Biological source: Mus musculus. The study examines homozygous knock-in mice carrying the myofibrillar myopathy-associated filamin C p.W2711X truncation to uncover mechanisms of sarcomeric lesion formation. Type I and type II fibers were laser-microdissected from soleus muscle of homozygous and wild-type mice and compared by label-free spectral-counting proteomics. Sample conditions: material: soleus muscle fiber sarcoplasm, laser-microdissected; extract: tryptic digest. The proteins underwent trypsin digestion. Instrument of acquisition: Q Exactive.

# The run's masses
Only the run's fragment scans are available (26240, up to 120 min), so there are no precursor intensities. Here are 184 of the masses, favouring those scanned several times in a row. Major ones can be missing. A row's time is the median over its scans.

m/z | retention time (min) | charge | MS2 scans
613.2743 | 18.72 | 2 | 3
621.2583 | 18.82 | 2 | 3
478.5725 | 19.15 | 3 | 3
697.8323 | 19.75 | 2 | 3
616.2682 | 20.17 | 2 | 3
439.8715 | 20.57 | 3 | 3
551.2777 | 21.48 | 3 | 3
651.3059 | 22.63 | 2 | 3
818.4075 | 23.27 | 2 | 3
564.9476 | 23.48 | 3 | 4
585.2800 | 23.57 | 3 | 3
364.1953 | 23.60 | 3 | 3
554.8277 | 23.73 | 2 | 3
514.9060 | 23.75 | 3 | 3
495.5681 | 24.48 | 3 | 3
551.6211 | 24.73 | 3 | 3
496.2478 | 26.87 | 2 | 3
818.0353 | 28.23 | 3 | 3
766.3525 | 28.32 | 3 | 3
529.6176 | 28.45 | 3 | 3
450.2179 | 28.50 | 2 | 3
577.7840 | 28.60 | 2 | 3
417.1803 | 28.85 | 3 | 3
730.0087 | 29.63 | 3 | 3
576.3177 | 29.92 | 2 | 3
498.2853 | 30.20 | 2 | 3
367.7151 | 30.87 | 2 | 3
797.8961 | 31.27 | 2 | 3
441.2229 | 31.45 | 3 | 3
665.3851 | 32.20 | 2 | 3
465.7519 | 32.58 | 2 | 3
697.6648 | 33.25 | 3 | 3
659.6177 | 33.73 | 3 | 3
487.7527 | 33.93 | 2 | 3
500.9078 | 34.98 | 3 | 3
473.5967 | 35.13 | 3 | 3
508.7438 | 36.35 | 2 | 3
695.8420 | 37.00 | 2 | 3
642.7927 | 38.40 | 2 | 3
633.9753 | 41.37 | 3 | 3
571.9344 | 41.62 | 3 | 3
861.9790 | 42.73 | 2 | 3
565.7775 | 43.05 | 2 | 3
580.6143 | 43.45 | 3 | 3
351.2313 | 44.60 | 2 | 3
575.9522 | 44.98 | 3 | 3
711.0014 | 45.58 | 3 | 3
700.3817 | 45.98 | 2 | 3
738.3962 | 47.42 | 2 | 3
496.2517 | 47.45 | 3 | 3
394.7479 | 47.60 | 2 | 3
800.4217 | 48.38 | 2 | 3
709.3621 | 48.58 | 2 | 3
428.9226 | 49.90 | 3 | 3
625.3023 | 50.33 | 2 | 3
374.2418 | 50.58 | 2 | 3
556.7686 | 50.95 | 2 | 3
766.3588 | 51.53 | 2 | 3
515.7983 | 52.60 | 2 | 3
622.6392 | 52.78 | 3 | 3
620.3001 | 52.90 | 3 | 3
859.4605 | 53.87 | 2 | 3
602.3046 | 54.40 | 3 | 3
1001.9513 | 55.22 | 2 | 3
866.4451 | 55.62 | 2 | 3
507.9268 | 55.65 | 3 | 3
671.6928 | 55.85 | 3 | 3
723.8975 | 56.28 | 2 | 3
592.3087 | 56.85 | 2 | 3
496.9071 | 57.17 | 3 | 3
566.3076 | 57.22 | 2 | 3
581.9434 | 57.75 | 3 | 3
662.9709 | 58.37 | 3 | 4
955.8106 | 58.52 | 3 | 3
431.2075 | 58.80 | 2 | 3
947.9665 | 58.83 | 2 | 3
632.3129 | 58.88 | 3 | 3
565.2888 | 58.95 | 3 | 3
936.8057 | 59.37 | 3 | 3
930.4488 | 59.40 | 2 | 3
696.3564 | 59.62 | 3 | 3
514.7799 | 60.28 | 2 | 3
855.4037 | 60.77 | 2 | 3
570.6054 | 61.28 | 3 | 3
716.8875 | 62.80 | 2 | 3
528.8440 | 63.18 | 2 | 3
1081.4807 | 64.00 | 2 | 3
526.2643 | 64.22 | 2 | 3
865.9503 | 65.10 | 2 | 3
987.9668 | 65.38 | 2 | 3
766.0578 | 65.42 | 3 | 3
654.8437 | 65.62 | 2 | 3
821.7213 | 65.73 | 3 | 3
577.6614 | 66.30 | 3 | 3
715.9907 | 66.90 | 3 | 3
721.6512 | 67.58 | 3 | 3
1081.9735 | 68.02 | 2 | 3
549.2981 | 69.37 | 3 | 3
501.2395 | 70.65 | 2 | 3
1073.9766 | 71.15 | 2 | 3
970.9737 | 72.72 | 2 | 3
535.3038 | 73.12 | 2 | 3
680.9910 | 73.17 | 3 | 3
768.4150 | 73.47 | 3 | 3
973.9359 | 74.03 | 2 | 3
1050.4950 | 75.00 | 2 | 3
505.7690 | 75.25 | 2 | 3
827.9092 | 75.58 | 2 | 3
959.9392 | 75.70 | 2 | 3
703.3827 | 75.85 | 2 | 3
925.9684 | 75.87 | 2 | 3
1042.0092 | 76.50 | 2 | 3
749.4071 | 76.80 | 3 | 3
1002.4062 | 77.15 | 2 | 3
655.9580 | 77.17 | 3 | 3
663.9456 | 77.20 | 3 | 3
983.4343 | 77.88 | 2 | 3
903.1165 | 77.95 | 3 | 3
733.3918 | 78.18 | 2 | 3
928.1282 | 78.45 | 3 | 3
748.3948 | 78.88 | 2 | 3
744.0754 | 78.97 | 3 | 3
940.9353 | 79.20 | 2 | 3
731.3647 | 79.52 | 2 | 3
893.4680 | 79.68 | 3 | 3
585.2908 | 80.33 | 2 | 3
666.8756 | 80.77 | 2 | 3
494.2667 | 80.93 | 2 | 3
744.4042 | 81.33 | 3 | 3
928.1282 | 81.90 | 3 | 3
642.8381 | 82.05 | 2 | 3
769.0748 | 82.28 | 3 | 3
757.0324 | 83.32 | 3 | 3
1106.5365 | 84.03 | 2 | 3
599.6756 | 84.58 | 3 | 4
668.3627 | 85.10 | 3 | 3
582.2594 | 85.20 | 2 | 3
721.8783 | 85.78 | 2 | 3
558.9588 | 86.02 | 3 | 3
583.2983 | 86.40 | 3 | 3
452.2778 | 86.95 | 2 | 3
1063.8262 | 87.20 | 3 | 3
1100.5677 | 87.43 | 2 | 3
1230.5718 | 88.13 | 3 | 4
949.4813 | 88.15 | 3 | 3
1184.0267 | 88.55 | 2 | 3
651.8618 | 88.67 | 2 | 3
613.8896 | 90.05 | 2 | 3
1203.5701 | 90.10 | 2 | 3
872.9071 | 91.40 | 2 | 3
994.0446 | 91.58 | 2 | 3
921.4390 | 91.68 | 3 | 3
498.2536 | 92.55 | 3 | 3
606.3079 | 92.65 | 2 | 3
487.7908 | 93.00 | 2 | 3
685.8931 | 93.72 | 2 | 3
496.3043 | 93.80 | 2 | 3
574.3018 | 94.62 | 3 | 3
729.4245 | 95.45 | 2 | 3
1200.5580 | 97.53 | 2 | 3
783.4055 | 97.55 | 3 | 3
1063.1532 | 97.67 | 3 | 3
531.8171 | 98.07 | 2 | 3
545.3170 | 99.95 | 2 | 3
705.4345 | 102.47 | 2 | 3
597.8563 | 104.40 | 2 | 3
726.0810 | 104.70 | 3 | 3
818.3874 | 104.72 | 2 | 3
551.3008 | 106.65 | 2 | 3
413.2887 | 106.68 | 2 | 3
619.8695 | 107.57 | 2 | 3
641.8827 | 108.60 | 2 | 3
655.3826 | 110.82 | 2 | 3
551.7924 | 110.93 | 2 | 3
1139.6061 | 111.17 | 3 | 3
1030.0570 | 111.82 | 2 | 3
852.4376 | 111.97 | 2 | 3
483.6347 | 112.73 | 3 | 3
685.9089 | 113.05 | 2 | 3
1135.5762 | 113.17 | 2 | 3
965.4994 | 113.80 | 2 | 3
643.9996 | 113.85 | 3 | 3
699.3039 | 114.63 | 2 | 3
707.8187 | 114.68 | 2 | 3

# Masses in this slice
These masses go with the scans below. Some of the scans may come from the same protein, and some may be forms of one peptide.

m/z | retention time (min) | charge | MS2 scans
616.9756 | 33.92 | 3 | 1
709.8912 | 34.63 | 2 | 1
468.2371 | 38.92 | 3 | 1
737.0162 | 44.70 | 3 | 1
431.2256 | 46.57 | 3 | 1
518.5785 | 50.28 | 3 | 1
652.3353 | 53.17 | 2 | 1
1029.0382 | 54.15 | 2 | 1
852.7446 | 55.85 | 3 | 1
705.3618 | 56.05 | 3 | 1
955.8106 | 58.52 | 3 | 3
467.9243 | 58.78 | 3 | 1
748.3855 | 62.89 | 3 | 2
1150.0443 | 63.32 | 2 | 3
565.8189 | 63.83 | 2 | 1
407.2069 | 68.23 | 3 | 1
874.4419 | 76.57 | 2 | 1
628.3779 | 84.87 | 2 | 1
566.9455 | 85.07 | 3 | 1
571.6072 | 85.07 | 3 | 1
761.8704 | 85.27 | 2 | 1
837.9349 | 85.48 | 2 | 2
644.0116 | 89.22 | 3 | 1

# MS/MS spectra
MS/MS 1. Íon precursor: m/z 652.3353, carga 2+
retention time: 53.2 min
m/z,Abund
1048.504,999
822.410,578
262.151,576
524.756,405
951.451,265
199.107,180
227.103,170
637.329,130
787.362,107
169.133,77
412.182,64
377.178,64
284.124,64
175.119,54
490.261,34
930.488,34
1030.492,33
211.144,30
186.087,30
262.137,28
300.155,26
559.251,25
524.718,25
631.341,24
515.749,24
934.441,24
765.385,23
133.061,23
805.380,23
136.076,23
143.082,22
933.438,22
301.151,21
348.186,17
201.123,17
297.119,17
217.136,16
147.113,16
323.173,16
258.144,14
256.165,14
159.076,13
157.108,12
Leading candidate: AAIPEGQFIDSR
Probability: 99%
Other contenders: -
Source protein: Myosin-7 (Myh7, Q91Z83) (or a close relative)
Peak identities: y9+ = 1048.504, y7+ = 822.410, y2+ = 262.151, y9++ = 524.756, y8+ = 951.451, internal PE-CO = 199.107, internal PE = 227.103, y5+ = 637.329, internal PEGQ = 412.182, y3+ = 377.178, internal PEG = 284.124, y1+ = 175.119, y4+ = 490.261, y9-H2O+ = 1030.492, internal IP = 211.144, internal GQ = 186.087, internal PEGQF = 559.251, y9-H2O++ = 515.749, y8-H2O+ 13C = 934.441, y6+ = 765.385, y7-NH3+ = 805.380, b2+ = 143.082, y8-H2O+ = 933.438, b3+ = 256.165, y1-H2O+ = 157.108

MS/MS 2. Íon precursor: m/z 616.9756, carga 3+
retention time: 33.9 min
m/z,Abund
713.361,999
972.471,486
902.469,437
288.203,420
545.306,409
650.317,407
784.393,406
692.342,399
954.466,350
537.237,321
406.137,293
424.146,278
Leading candidate: RLEEAGGATSVQIEM(ox)NK
Probability: 90%
Other contenders: -
Source protein: Myosin-7 (Myh7, Q91Z83) (or a close relative)
Peak identities: b7+ = 713.361, b10+ = 972.471, y5+ = 650.317, b8+ = 784.393, b10-H2O+ = 954.466, y4+ = 537.237

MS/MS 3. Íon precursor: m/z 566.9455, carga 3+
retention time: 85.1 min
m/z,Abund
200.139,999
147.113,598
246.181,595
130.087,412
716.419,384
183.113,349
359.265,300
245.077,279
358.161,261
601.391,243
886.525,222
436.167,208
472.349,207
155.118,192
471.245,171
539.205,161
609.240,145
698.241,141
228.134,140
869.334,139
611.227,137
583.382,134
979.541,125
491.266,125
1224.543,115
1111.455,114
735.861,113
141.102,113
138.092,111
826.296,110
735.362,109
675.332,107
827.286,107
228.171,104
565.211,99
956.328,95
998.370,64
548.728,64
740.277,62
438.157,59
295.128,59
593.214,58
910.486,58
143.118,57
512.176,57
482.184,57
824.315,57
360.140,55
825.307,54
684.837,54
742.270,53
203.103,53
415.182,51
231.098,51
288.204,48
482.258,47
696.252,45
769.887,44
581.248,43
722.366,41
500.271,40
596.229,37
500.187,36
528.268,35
Leading candidate: NLTEEMAGLDEIIVK plus an aluminium ion in place of three protons (+23.958 Da), site not determined
Probability: 90%
Other contenders: -
Source protein: Myosin-7 (Myh7, Q91Z83)
Peak identities: a2+ = 200.139, y1+ = 147.113, y2+ = 246.181, y1-NH3+ = 130.087, y6+ = 716.419, y3+ = 359.265, internal DE = 245.077, internal LDE = 358.161, y5+ = 601.391, y8+ = 886.525, y4+ = 472.349, internal LDEI = 471.245, b2+ = 228.134, b5+ = 611.227, y5-H2O+ = 583.382, y2-H2O+ = 228.171, b5-H2O+ = 593.214, b4+ = 482.184, b6+ = 742.270, internal GLDE = 415.182

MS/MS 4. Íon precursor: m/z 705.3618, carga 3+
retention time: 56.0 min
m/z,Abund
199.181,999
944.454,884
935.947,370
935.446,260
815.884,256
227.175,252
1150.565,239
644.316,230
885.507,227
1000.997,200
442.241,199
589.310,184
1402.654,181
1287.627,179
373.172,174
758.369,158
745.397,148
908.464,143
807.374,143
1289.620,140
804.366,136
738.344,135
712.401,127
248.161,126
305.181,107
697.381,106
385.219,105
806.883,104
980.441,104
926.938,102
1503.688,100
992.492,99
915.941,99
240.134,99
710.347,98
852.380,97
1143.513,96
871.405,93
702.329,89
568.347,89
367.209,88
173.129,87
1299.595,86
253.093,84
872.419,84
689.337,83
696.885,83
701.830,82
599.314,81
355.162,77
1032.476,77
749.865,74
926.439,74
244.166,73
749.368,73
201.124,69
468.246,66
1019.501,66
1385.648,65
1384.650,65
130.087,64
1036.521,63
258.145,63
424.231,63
Leading candidate: LLGSLDIDHNQYK(fo)FGHTK
Probability: 90%
Other contenders: -
Source protein: Myosin-7 (Myh7, Q91Z83) (or a close relative)
Peak identities: a2+ = 199.181, y16++ = 944.454, y16-NH3++ = 935.947, y16-H2O++ = 935.446, y13++ = 815.884, b2+ = 227.175, y9+ = 1150.565, y10++ = 644.316, y17++ = 1000.997, y4+ = 442.241, y5+ = 589.310, y11+ = 1402.654, y10+ = 1287.627, internal GSLD = 373.172, y12++ = 758.369, y6+ = 745.397, y7+ = 908.464, y13-NH3++ = 807.374, y2+ = 248.161, y3+ = 385.219, y13-H2O++ = 806.883, y15++ = 915.941, internal LGS-H2O = 240.134, y11++ 13C = 702.329, y3-H2O+ = 367.209, internal SL-CO = 173.129, internal DH = 253.093, y14++ = 872.419, y11++ = 701.830, y12-NH3++ = 749.865, y12-H2O++ = 749.368, internal SL = 201.124, y8-NH3+ = 1019.501, y11-H2O+ 13C = 1385.648, y11-H2O+ = 1384.650, y1-NH3+ = 130.087, y8+ = 1036.521, internal LGS = 258.145, y4-H2O+ = 424.231

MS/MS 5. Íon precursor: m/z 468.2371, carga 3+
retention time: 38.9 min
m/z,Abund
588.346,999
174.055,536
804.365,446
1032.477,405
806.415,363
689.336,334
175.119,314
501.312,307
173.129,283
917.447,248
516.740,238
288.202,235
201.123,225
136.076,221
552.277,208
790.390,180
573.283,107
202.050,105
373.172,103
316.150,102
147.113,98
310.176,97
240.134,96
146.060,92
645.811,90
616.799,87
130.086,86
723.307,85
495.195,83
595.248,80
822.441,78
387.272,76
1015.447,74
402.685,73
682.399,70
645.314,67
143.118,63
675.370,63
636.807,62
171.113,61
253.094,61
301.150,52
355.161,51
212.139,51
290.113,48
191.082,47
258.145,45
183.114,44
Compared with scan 4, this peptide measures about 711.37 Da lighter. Moved by the same mass, divided by the ion's charge: that scan's y12++ to 402.685 (y6++ here), y14++ to 516.740 (y8++ here), y17++ to 645.314 (y11++ here).
Leading candidate: LGSLDIDHNQYK
Probability: 99%
Other contenders: -
Source protein: Myosin-7 (Myh7, Q91Z83) (or a close relative)
Peak identities: y6+ = 804.365, y8+ = 1032.477, y5+ = 689.336, y7+ = 917.447, y8++ = 516.740, imm Y = 136.076, y4+ = 552.277, y9++ = 573.283, internal GSLD = 373.172, internal SLD = 316.150, y1+ = 147.113, y2+ = 310.176, b3-H2O+ = 240.134, y11++ 13C = 645.811, y10++ = 616.799, y1-NH3+ = 130.086, internal DHNQ = 495.195, y8-NH3+ = 1015.447, y6++ = 402.685, y11++ = 645.314, a2+ = 143.118, b2+ = 171.113, b3+ = 258.145

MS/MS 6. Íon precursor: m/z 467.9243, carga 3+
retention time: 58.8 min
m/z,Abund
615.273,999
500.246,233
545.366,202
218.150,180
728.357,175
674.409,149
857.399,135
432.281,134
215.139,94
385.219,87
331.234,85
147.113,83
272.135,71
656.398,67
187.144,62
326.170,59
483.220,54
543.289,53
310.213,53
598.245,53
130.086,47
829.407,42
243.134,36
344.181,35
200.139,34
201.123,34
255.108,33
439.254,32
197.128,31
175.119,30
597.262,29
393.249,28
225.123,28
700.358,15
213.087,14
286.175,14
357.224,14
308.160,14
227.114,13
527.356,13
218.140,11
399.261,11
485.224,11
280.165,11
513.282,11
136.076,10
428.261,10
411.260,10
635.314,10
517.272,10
Leading candidate: RDIDDLELTLAK
Probability: 99%
Other contenders: -
Source protein: Myosin-7 (Myh7, Q91Z83)
Peak identities: b5+ = 615.273, b4+ = 500.246, y5+ = 545.366, y2+ = 218.150, b6+ = 728.357, y6+ = 674.409, b7+ = 857.399, y4+ = 432.281, internal LT = 215.139, b3+ = 385.219, y3+ = 331.234, y1+ = 147.113, b2+ = 272.135, y6-H2O+ = 656.398, internal LT-CO = 187.144, internal ELT-H2O = 326.170, b4-NH3+ = 483.220, b5-NH3+ = 598.245, y1-NH3+ = 130.086, a7+ = 829.407, internal LE = 243.134, internal ELT = 344.181, y2-H2O+ = 200.139, y2-NH3+ = 201.123, b2-NH3+ = 255.108, internal LT-H2O = 197.128, b5-H2O+ = 597.262, internal LE-H2O = 225.123, a6+ = 700.358, internal TLA = 286.175, a3+ = 357.224, y5-H2O+ = 527.356, internal LTLA = 399.261

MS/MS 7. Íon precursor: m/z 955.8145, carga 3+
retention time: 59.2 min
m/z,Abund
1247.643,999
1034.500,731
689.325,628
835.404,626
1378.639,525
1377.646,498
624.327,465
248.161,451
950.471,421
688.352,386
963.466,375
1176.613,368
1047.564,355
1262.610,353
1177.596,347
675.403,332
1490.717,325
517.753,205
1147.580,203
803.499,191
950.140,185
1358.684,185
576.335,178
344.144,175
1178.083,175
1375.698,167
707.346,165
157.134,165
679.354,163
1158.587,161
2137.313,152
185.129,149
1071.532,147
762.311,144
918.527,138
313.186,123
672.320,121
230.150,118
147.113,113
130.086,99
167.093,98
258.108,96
Leading candidate: ALQEAH(cam)QQALDDLQAEEDKVNTLTK
Probability: 60%
Other contenders: ALQE(cam)AHQQALDDLQAEEDKVNTLTK (15%); other (25%)
Too few site-determining ions to place the modification firmly.
Source protein: Myosin-7 (Myh7, Q91Z83) (or a close relative), if the peptide is right
Peak identities (top candidate): y11+ = 1247.643, b9+ = 1034.500, b12++ = 689.325, b7+ = 835.404, b12+ 13C = 1378.639, b12+ = 1377.646, y11++ = 624.327, y2+ = 248.161, precursor-NH3+++ 13C = 950.471, y12++ = 688.352, b8+ = 963.466, y10+ = 1176.613, y9+ = 1047.564, b11+ = 1262.610, y6+ = 675.403, b13+ = 1490.717, b9++ = 517.753, b10+ = 1147.580, y7+ = 803.499, precursor-NH3+++ = 950.140, y12-NH3+ = 1358.684, y5+ = 576.335, internal LDD = 344.144, y12+ = 1375.698, b6+ = 707.346, a2+ = 157.134, y12-H2O++ = 679.354, y10-H2O+ = 1158.587, b2+ = 185.129, y19-NH3++ = 1071.532, y8+ = 918.527, b3+ = 313.186, y2-H2O+ = 230.150, y1+ = 147.113, y1-NH3+ = 130.086, internal QE = 258.108

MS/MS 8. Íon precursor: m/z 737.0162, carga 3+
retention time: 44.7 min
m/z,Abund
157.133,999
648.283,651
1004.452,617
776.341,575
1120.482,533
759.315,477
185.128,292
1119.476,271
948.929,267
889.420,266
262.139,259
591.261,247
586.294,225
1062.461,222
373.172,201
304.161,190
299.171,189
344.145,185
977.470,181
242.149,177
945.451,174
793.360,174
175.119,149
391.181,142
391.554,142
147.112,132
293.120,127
Leading candidate: ALQEAHQQALDDLQAE(cam)EDK
Probability: 70%
Other contenders: other (30%)
Source protein: Myosin-7 (Myh7, Q91Z83) (or a close relative), if the peptide is right
Peak identities: a2+ = 157.133, y5+ = 648.283, y8+ = 1004.452, y6+ = 776.341, y6-NH3+ = 759.315, b2+ = 185.128, y9+ = 1119.476, y16++ = 948.929, y7+ = 889.420, y2+ = 262.139, y3-H2O+ = 373.172, internal LDD = 344.145, b9+ = 977.470, internal LQ = 242.149, y3+ = 391.181, y1+ = 147.112

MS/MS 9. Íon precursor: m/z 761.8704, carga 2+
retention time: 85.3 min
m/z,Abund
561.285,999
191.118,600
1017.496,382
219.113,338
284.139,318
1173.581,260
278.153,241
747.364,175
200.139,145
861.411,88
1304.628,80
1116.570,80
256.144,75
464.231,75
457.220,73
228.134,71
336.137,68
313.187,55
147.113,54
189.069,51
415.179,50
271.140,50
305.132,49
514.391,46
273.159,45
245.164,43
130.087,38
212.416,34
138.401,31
Leading candidate: AFMGVK(fo)NWPWMK
Probability: 90%
Other contenders: -
Source protein: Myosin-7 (Myh7, Q91Z83) (or a close relative)
Peak identities: y4+ = 561.285, a2+ = 191.118, y7+ = 1017.496, b2+ = 219.113, internal WP = 284.139, y9+ = 1173.581, y2+ = 278.153, y5+ = 747.364, y6+ = 861.411, y10+ = 1304.628, y8+ = 1116.570, internal WP-CO = 256.144, y3+ = 464.231, internal K(fo)NW = 457.220, internal FMG = 336.137, internal GVK(fo) = 313.187, y1+ = 147.113, internal MG = 189.069, internal PWM = 415.179, internal K(fo)N = 271.140, y1-NH3+ = 130.087

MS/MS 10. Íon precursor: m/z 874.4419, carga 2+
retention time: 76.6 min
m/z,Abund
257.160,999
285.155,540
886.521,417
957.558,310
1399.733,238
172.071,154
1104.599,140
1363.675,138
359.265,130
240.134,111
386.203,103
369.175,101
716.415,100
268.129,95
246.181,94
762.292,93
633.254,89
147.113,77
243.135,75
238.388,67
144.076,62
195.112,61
Relative to scan 3, the neutral mass is about 49.05 Da heavier. Recurring here: scan 3's y1+, y2+, y3+, y6+ and y8+.
Leading candidate: (cam)-NLTEEM(ox)AGLDEIIVK
Probability: 85%
Other contenders: other (15%)
Source protein: Myosin-7 (Myh7, Q91Z83)
Peak identities: a2+ = 257.160, b2+ = 285.155, y8+ = 886.521, y9+ = 957.558, y13-CH4SO+ = 1399.733, b1+ = 172.071, y10+ = 1104.599, y3+ = 359.265, b3+ = 386.203, b3-NH3+ = 369.175, y6+ = 716.415, b2-NH3+ = 268.129, y2+ = 246.181, y1+ = 147.113, internal EI = 243.135, a1+ = 144.076

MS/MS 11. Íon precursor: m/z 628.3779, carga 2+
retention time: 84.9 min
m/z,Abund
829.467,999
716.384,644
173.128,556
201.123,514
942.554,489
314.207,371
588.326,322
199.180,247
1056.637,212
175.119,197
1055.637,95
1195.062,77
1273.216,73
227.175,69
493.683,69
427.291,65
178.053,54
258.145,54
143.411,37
Leading candidate: SLLIIQWNIR
Probability: 99%
Other contenders: -
Source protein: Myosin-7 (Myh7, Q91Z83)
Peak identities: y6+ = 829.467, y5+ = 716.384, a2+ = 173.128, b2+ = 201.123, y7+ = 942.554, b3+ = 314.207, y4+ = 588.326, internal LL-CO = 199.180, y1+ = 175.119, y8+ = 1055.637, internal LL = 227.175, b4+ = 427.291

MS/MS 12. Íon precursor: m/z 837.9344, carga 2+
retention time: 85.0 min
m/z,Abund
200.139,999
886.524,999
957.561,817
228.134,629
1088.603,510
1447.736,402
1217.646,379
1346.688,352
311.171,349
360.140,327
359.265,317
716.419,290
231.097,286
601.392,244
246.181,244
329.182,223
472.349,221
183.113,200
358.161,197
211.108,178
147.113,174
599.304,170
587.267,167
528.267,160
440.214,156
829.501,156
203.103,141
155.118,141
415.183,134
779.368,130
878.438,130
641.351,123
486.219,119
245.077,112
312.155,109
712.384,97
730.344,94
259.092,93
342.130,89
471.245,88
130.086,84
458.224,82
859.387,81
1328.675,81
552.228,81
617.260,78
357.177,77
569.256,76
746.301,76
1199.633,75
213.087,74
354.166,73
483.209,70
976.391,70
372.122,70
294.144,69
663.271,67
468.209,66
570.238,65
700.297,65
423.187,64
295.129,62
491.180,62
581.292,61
Against scan 3, the neutral mass is about 23.96 Da lighter. Shared peaks include that scan's b2+, y1+, y2+, y3+, y4+, y5+, y6+ and y8+. Shifted by that mass: that scan's b4+ to 458.224, b5+ to 587.267.
Leading candidate: NLTEEMAGLDEIIVK
Probability: 99%
Other contenders: -
Source protein: Myosin-7 (Myh7, Q91Z83)
Peak identities: a2+ = 200.139, y8+ = 886.524, y9+ = 957.561, b2+ = 228.134, y10+ = 1088.603, y13+ = 1447.736, y11+ = 1217.646, y12+ = 1346.688, b3-H2O+ = 311.171, internal TEE = 360.140, y3+ = 359.265, y6+ = 716.419, internal TE = 231.097, y5+ = 601.392, y2+ = 246.181, b3+ = 329.182, y4+ = 472.349, internal LDE = 358.161, b2-NH3+ = 211.108, y1+ = 147.113, b5+ = 587.267, b4-H2O+ = 440.214, y7+ = 829.501, internal TE-CO = 203.103, internal GLDE = 415.183, internal DE = 245.077, b3-NH3+ = 312.155, internal EE = 259.092, internal TEE-H2O = 342.130, internal LDEI = 471.245, y1-NH3+ = 130.086, b4+ = 458.224, y12-H2O+ = 1328.675, internal AGLD = 357.177, b5-H2O+ = 569.256, y11-H2O+ = 1199.633, internal TE-H2O = 213.087, b5-NH3+ = 570.238, b6-H2O+ = 700.297, internal TEEM = 491.180

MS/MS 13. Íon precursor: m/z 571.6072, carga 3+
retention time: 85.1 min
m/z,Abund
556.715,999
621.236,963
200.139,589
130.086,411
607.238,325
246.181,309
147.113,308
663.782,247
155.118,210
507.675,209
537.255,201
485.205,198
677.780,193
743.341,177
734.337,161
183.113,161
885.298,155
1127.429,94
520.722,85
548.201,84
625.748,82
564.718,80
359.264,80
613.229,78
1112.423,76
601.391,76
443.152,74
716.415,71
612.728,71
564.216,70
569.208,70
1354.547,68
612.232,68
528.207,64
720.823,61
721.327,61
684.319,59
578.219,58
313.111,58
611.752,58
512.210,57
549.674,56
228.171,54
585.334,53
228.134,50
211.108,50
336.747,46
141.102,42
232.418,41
Leading candidate: NLTEEMAGLDEIIVK with a calcium ion in place of two protons (+37.947 Da); the site is not settled
Probability: 40%
Other contenders: other (60%)
Source protein: Myosin-7 (Myh7, Q91Z83), if the peptide is right
Peak identities: a2+ = 200.139, y1-NH3+ = 130.086, y2+ = 246.181, y1+ = 147.113, y13++ = 743.341, y13-H2O++ = 734.337, y3+ = 359.264, b10+ = 1112.423, y5+ = 601.391, y6+ = 716.415, b12+ = 1354.547, y2-H2O+ = 228.171, b2+ = 228.134, b2-NH3+ = 211.108

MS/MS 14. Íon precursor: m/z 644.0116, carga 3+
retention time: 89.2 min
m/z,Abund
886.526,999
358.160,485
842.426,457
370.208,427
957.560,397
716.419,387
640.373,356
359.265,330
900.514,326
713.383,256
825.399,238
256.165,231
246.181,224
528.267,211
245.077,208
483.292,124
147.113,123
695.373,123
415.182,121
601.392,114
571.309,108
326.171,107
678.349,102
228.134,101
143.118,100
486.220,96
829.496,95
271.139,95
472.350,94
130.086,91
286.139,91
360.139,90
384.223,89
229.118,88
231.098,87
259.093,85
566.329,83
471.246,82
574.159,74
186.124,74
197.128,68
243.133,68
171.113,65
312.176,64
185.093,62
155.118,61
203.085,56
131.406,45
Compared with scan 12, the neutral mass is about 255.16 Da heavier. Shared peaks include that scan's y2+, y3+, y4+, y5+, y6+, y7+, y8+ and y9+. Moved by the same mass: scan 12's b2+ to 483.292 (b4+ here), b4+ to 713.383 (b6+ here), b5+ to 842.426 (b7+ here).
Leading candidate: (fo)-VKNLTEEMAGLDEIIVK
Probability: 75%
Other contenders: VK(fo)NLTEEMAGLDEIIVK (15%)
Too few site-determining ions to place the modification firmly.
Source protein: Myosin-7 (Myh7, Q91Z83)
Peak identities (top candidate): y8+ = 886.526, internal LDE = 358.160, b7+ = 842.426, b3+ = 370.208, y9+ = 957.560, y6+ = 716.419, y3+ = 359.265, b6+ = 713.383, b7-NH3+ = 825.399, b2+ = 256.165, y2+ = 246.181, internal DE = 245.077, b4+ = 483.292, y1+ = 147.113, b6-H2O+ = 695.373, internal GLDE = 415.182, y5+ = 601.392, internal NL = 228.134, internal GL-CO = 143.118, y7+ = 829.496, y4+ = 472.350, y1-NH3+ = 130.086, internal GLD = 286.139, internal TEE = 360.139, internal LD = 229.118, internal TE = 231.098, internal EE = 259.093, b5-H2O+ = 566.329, internal LDEI = 471.246, internal EI = 243.133, internal GL = 171.113, internal MA = 203.085

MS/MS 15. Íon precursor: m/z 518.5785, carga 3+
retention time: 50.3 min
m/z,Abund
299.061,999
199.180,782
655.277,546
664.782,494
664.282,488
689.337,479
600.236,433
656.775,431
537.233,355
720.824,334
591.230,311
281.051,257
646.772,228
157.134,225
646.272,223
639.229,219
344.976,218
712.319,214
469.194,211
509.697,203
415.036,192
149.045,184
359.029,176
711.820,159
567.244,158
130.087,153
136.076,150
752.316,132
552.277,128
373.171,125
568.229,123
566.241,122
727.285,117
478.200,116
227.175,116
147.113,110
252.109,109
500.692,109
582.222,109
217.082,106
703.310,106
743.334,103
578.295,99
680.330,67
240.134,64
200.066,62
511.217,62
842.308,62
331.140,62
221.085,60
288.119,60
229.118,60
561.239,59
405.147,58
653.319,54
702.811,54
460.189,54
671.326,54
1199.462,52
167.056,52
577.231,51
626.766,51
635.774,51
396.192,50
Compared with scan 5, the neutral mass is about 151.02 Da heavier. Recurring here: that scan's y1+, y4+ and y5+. Shifted by that mass, divided by the ion's charge: that scan's y6++ to 478.200 (y7++ here), y11++ to 720.824 (y12++ here).
Leading candidate: LLGSLDIDHNQYK with a calcium ion in place of two protons (+37.947 Da) (unlocalised)
Probability: 90%
Other contenders: -
Source protein: Myosin-7 (Myh7, Q91Z83) (or a close relative)
Peak identities: a2+ = 199.180, y11-H2O++ = 655.277, y11++ 13C = 664.782, y11++ = 664.282, y5+ = 689.337, y12++ = 720.824, y12-H2O++ 13C = 712.319, y7-H2O++ = 469.194, y12-H2O++ = 711.820, y1-NH3+ = 130.087, imm Y = 136.076, y4+ = 552.277, internal GSLD = 373.171, y7++ = 478.200, b2+ = 227.175, y1+ = 147.113, y6+ = 842.308, y10-H2O++ = 626.766, y10++ = 635.774

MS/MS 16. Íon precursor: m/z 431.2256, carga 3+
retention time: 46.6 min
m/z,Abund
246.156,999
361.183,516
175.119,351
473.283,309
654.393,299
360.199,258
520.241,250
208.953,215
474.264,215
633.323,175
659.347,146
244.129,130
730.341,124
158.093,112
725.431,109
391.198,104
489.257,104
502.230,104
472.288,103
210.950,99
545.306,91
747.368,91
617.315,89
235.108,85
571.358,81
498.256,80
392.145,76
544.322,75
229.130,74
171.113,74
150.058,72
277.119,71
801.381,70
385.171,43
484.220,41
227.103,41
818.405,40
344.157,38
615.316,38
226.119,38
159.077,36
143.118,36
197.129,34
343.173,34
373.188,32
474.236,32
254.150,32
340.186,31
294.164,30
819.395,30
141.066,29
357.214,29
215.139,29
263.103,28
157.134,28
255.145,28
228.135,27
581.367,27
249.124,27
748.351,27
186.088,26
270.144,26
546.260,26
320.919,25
Leading candidate: KDFELNALN(deam)AR
Probability: 99%
Other contenders: -
Source protein: Myosin-7 (Myh7, Q91Z83)
Peak identities: y2+ = 246.156, y3+ = 361.183, y1+ = 175.119, b4+ = 520.241, y4+ = 474.264, b5+ = 633.323, y6+ = 659.347, b2+ = 244.129, b6-NH3+ = 730.341, y1-NH3+ = 158.093, b3+ = 391.198, b4-H2O+ = 502.230, y5+ = 545.306, b6+ = 747.368, internal DF-CO = 235.108, internal DFE = 392.145, y2-NH3+ = 229.130, internal FE = 277.119, b7-NH3+ = 801.381, b2-NH3+ = 227.103, b7+ = 818.405, y3-NH3+ = 344.157, b5-H2O+ = 615.316, b2-H2O+ = 226.119, y3-H2O+ = 343.173, b3-H2O+ = 373.188, internal DF = 263.103, internal LN = 228.135, internal FE-CO = 249.124, internal NA = 186.088

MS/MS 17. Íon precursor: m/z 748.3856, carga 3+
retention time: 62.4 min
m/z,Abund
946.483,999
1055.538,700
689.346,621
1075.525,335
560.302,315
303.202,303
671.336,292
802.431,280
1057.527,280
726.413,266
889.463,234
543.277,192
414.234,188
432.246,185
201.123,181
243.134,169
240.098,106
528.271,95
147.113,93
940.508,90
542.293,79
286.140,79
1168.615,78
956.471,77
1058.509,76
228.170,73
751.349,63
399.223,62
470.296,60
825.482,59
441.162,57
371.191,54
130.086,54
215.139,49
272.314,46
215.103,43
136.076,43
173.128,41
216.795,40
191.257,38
Leading candidate: VKLEQQVDDLEGSLEQEK(fo)K
Probability: 90%
Other contenders: -
Source protein: Myosin-7 (Myh7, Q91Z83) (or a close relative)
Peak identities: y8+ = 946.483, b9+ = 1055.538, y5+ = 689.346, y9+ = 1075.525, y4+ = 560.302, y2+ = 303.202, y5-H2O+ = 671.336, y6+ = 802.431, b6+ = 726.413, y7+ = 889.463, y4-NH3+ = 543.277, y3-H2O+ = 414.234, y3+ = 432.246, internal SL = 201.123, internal LE = 243.134, b9++ = 528.271, y1+ = 147.113, b8+ = 940.508, y4-H2O+ = 542.293, internal EK(fo) = 286.140, b10+ = 1168.615, b2+ = 228.170, b4+ = 470.296, b7+ = 825.482, internal LEQ = 371.191, y1-NH3+ = 130.086, internal LE-CO = 215.139, internal VD = 215.103, internal SL-CO = 173.128

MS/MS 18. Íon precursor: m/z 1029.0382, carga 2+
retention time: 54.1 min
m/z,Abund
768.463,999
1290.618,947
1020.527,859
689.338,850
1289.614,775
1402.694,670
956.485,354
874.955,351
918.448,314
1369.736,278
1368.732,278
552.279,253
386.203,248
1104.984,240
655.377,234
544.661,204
Leading candidate: K(fo)GAEKLLGSLDIDHNQYK
Probability: 20%
Other contenders: KGAEK(fo)LLGSLDIDHNQYK (20%); other (60%)
Too few site-determining ions to place the modification firmly.
Source protein: Myosin-7 (Myh7, Q91Z83) (or a close relative), if the peptide is right
Peak identities (top candidate): b7+ = 768.463, y11+ 13C = 1290.618, precursor-NH3++ = 1020.527, y5+ = 689.338, y11+ = 1289.614, y12+ = 1402.694, b13+ 13C = 1369.736, b13+ = 1368.732, y4+ = 552.279, internal GAEK = 386.203, b6+ = 655.377

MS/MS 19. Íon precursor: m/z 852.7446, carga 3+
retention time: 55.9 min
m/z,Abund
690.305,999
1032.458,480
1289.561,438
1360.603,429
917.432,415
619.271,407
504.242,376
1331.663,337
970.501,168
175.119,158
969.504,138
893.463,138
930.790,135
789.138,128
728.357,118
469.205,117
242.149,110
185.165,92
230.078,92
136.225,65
Leading candidate: EKNDLQLQVQAEQDNLADAEER
Probability: 90%
Other contenders: -
Source protein: Myosin-7 (Myh7, Q91Z83)
Peak identities: y6+ = 690.305, y9+ = 1032.458, y11+ = 1289.561, y12+ = 1360.603, y8+ = 917.432, y5+ = 619.271, y4+ = 504.242, b8+ 13C = 970.501, y1+ = 175.119, b8+ = 969.504, b6+ = 728.357, b4-H2O+ = 469.205, internal LQ = 242.149, internal ND = 230.078

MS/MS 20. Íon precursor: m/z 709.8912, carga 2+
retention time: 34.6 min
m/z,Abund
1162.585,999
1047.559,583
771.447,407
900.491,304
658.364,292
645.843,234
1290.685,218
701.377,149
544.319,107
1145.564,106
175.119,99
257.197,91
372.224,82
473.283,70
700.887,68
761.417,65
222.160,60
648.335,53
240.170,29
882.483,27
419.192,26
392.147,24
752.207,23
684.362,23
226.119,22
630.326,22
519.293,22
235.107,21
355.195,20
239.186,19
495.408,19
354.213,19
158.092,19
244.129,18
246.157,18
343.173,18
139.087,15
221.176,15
Leading candidate: KKDFELNALNAR
Probability: 99%
Other contenders: -
Source protein: Myosin-7 (Myh7, Q91Z83)
Peak identities: y10+ = 1162.585, y9+ = 1047.559, y7+ = 771.447, y8+ = 900.491, y6+ = 658.364, y11++ = 645.843, y11+ = 1290.685, precursor-NH3++ = 701.377, y5+ = 544.319, y10-NH3+ = 1145.564, y1+ = 175.119, b2+ = 257.197, b3+ = 372.224, y4+ = 473.283, precursor-H2O++ = 700.887, b6+ = 761.417, b5+ = 648.335, b2-NH3+ = 240.170, y8-H2O+ = 882.483, internal DFE = 392.147, b5-H2O+ = 630.326, b4+ = 519.293, b3-NH3+ = 355.195, b2-H2O+ = 239.186, b3-H2O+ = 354.213, y1-NH3+ = 158.092, internal KD = 244.129, y2+ = 246.157, y3-NH3+ = 343.173

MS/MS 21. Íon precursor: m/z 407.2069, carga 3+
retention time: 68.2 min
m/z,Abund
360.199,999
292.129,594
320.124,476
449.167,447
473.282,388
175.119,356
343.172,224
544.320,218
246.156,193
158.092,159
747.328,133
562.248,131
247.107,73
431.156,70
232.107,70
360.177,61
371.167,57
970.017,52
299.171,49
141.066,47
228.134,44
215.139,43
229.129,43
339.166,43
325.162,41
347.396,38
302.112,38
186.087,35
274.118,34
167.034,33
Relative to scan 20, the neutral mass is about 199.17 Da lighter. Shared peaks include that scan's y1+, y2+, y4+ and y5+. Shifted by that mass: scan 20's b4+ to 320.124 (b2+ here), b5+ to 449.167 (b3+ here), b6+ to 562.248 (b4+ here).
Leading candidate: (cam)-DFELNALNAR
Probability: 70%
Other contenders: other (30%)
Source protein: Myosin-7 (Myh7, Q91Z83), if the peptide is right
Peak identities: y3+ = 360.199, a2+ = 292.129, b2+ = 320.124, b3+ = 449.167, y4+ = 473.282, y1+ = 175.119, y3-NH3+ = 343.172, y5+ = 544.320, y2+ = 246.156, y1-NH3+ = 158.092, b6+ = 747.328, b4+ = 562.248, b3-H2O+ = 431.156, internal LNA = 299.171, internal LN = 228.134, y2-NH3+ = 229.129, b2-H2O+ = 302.112, internal NA = 186.087

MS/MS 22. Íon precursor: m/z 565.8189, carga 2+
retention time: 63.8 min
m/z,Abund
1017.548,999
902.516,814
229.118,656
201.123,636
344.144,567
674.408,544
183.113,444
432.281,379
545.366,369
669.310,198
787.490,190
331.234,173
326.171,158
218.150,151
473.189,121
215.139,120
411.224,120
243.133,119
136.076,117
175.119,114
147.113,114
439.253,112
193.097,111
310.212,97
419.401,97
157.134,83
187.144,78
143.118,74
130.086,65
Relative to scan 6, this peptide measures about 271.13 Da lighter. The peaks in common include that scan's y1+, y2+, y3+, y4+, y5+ and y6+. Moved by the same mass: that scan's b4+ to 229.118 (b2+ here), b5+ to 344.144 (b3+ here).
Leading candidate: IDDLELTLAK
Probability: 99%
Other contenders: -
Source protein: Myosin-7 (Myh7, Q91Z83) (or a close relative)
Peak identities: y9+ = 1017.548, y8+ = 902.516, b2+ = 229.118, a2+ = 201.123, b3+ = 344.144, y6+ = 674.408, y4+ = 432.281, y5+ = 545.366, y7+ = 787.490, y3+ = 331.234, y2+ = 218.150, internal DDLE = 473.189, internal LT = 215.139, internal LE = 243.133, y1+ = 147.113, internal LT-CO = 187.144, y1-NH3+ = 130.086

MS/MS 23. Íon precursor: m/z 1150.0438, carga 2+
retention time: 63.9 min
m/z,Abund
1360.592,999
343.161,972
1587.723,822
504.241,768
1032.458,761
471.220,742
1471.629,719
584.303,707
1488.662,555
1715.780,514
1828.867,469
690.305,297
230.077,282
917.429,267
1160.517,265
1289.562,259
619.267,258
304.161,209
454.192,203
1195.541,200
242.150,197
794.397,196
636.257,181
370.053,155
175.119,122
Against scan 19, this peptide measures about 257.14 Da lighter. The peaks in common include scan 19's y1+, y4+, y5+, y6+, y8+, y9+, y11+ and y12+. Moved by the same mass: that scan's b6+ to 471.220 (b4+ here).
Leading candidate: NDLQLQVQAEQDNLADAEER
Probability: 99%
Other contenders: -
Source protein: Myosin-7 (Myh7, Q91Z83)
Peak identities: y12+ = 1360.592, b3+ = 343.161, y14+ = 1587.723, y4+ = 504.241, y9+ = 1032.458, b4+ = 471.220, y13-NH3+ = 1471.629, b5+ = 584.303, y13+ = 1488.662, y15+ = 1715.780, y16+ = 1828.867, y6+ = 690.305, b2+ = 230.077, y8+ = 917.429, y10+ = 1160.517, y11+ = 1289.562, y5+ = 619.267, y2+ = 304.161, b4-NH3+ = 454.192, internal LQ = 242.150, b7-NH3+ = 794.397, y1+ = 175.119

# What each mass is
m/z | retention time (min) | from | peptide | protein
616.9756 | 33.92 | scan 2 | RLEEAGGATSVQIEM(ox)NK | Myh7 (or a close relative)
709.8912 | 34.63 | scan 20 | KKDFELNALNAR | Myh7
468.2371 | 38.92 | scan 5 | LGSLDIDHNQYK | Myh7 (or a close relative)
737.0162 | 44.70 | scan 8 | ALQEAHQQALDDLQAE(cam)EDK (uncertain) | Myh7 (or a close relative), if the peptide is right
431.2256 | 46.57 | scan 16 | KDFELNALN(deam)AR | Myh7
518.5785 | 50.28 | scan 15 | LLGSLDIDHNQYK plus a calcium ion in place of two protons (+37.947 Da), site not determined | Myh7 (or a close relative)
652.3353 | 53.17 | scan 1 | AAIPEGQFIDSR | Myh7 (or a close relative)
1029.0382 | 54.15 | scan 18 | K(fo)GAEKLLGSLDIDHNQYK (only a guess) | Myh7 (or a close relative), if the peptide is right
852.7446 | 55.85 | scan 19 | EKNDLQLQVQAEQDNLADAEER | Myh7
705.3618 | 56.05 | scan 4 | LLGSLDIDHNQYK(fo)FGHTK | Myh7 (or a close relative)
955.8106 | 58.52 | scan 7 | ALQEAH(cam)QQALDDLQAEEDKVNTLTK (uncertain) | Myh7 (or a close relative), if the peptide is right
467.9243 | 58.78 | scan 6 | RDIDDLELTLAK | Myh7
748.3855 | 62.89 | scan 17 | VKLEQQVDDLEGSLEQEK(fo)K | Myh7 (or a close relative)
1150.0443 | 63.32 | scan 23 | NDLQLQVQAEQDNLADAEER | Myh7
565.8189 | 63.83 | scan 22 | IDDLELTLAK | Myh7 (or a close relative)
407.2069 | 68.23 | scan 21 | (cam)-DFELNALNAR (uncertain) | Myh7, if the peptide is right
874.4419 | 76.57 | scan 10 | (cam)-NLTEEM(ox)AGLDEIIVK | Myh7
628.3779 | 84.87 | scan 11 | SLLIIQWNIR | Myh7
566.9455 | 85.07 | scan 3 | NLTEEMAGLDEIIVK with an aluminium ion in place of three protons (+23.958 Da) (unlocalised) | Myh7
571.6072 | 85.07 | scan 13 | NLTEEMAGLDEIIVK with a calcium ion in place of two protons (+37.947 Da); the site is not settled (only a guess) | Myh7, if the peptide is right
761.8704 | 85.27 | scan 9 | AFMGVK(fo)NWPWMK | Myh7 (or a close relative)
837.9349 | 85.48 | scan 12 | NLTEEMAGLDEIIVK | Myh7
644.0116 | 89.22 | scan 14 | (fo)-VKNLTEEMAGLDEIIVK (site uncertain) | Myh7

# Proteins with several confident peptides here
- Scans 1, 2, 3, 4, 5, 6, 9, 10, 11, 12, 14, 15, 16, 17, 19, 20, 22 and 23: 16 peptides of Myosin-7 (Myh7, Q91Z83). These scans cover residues 728-739, 745-762, 810-831, 883-904, 952-963, 975-991, 1025-1043, 1082-1093 and 1149-1165 of its 1935 residues. 8 of the peptides could also come from a close relative. Scans 7, 8, 13, 18 and 21 may belong here too.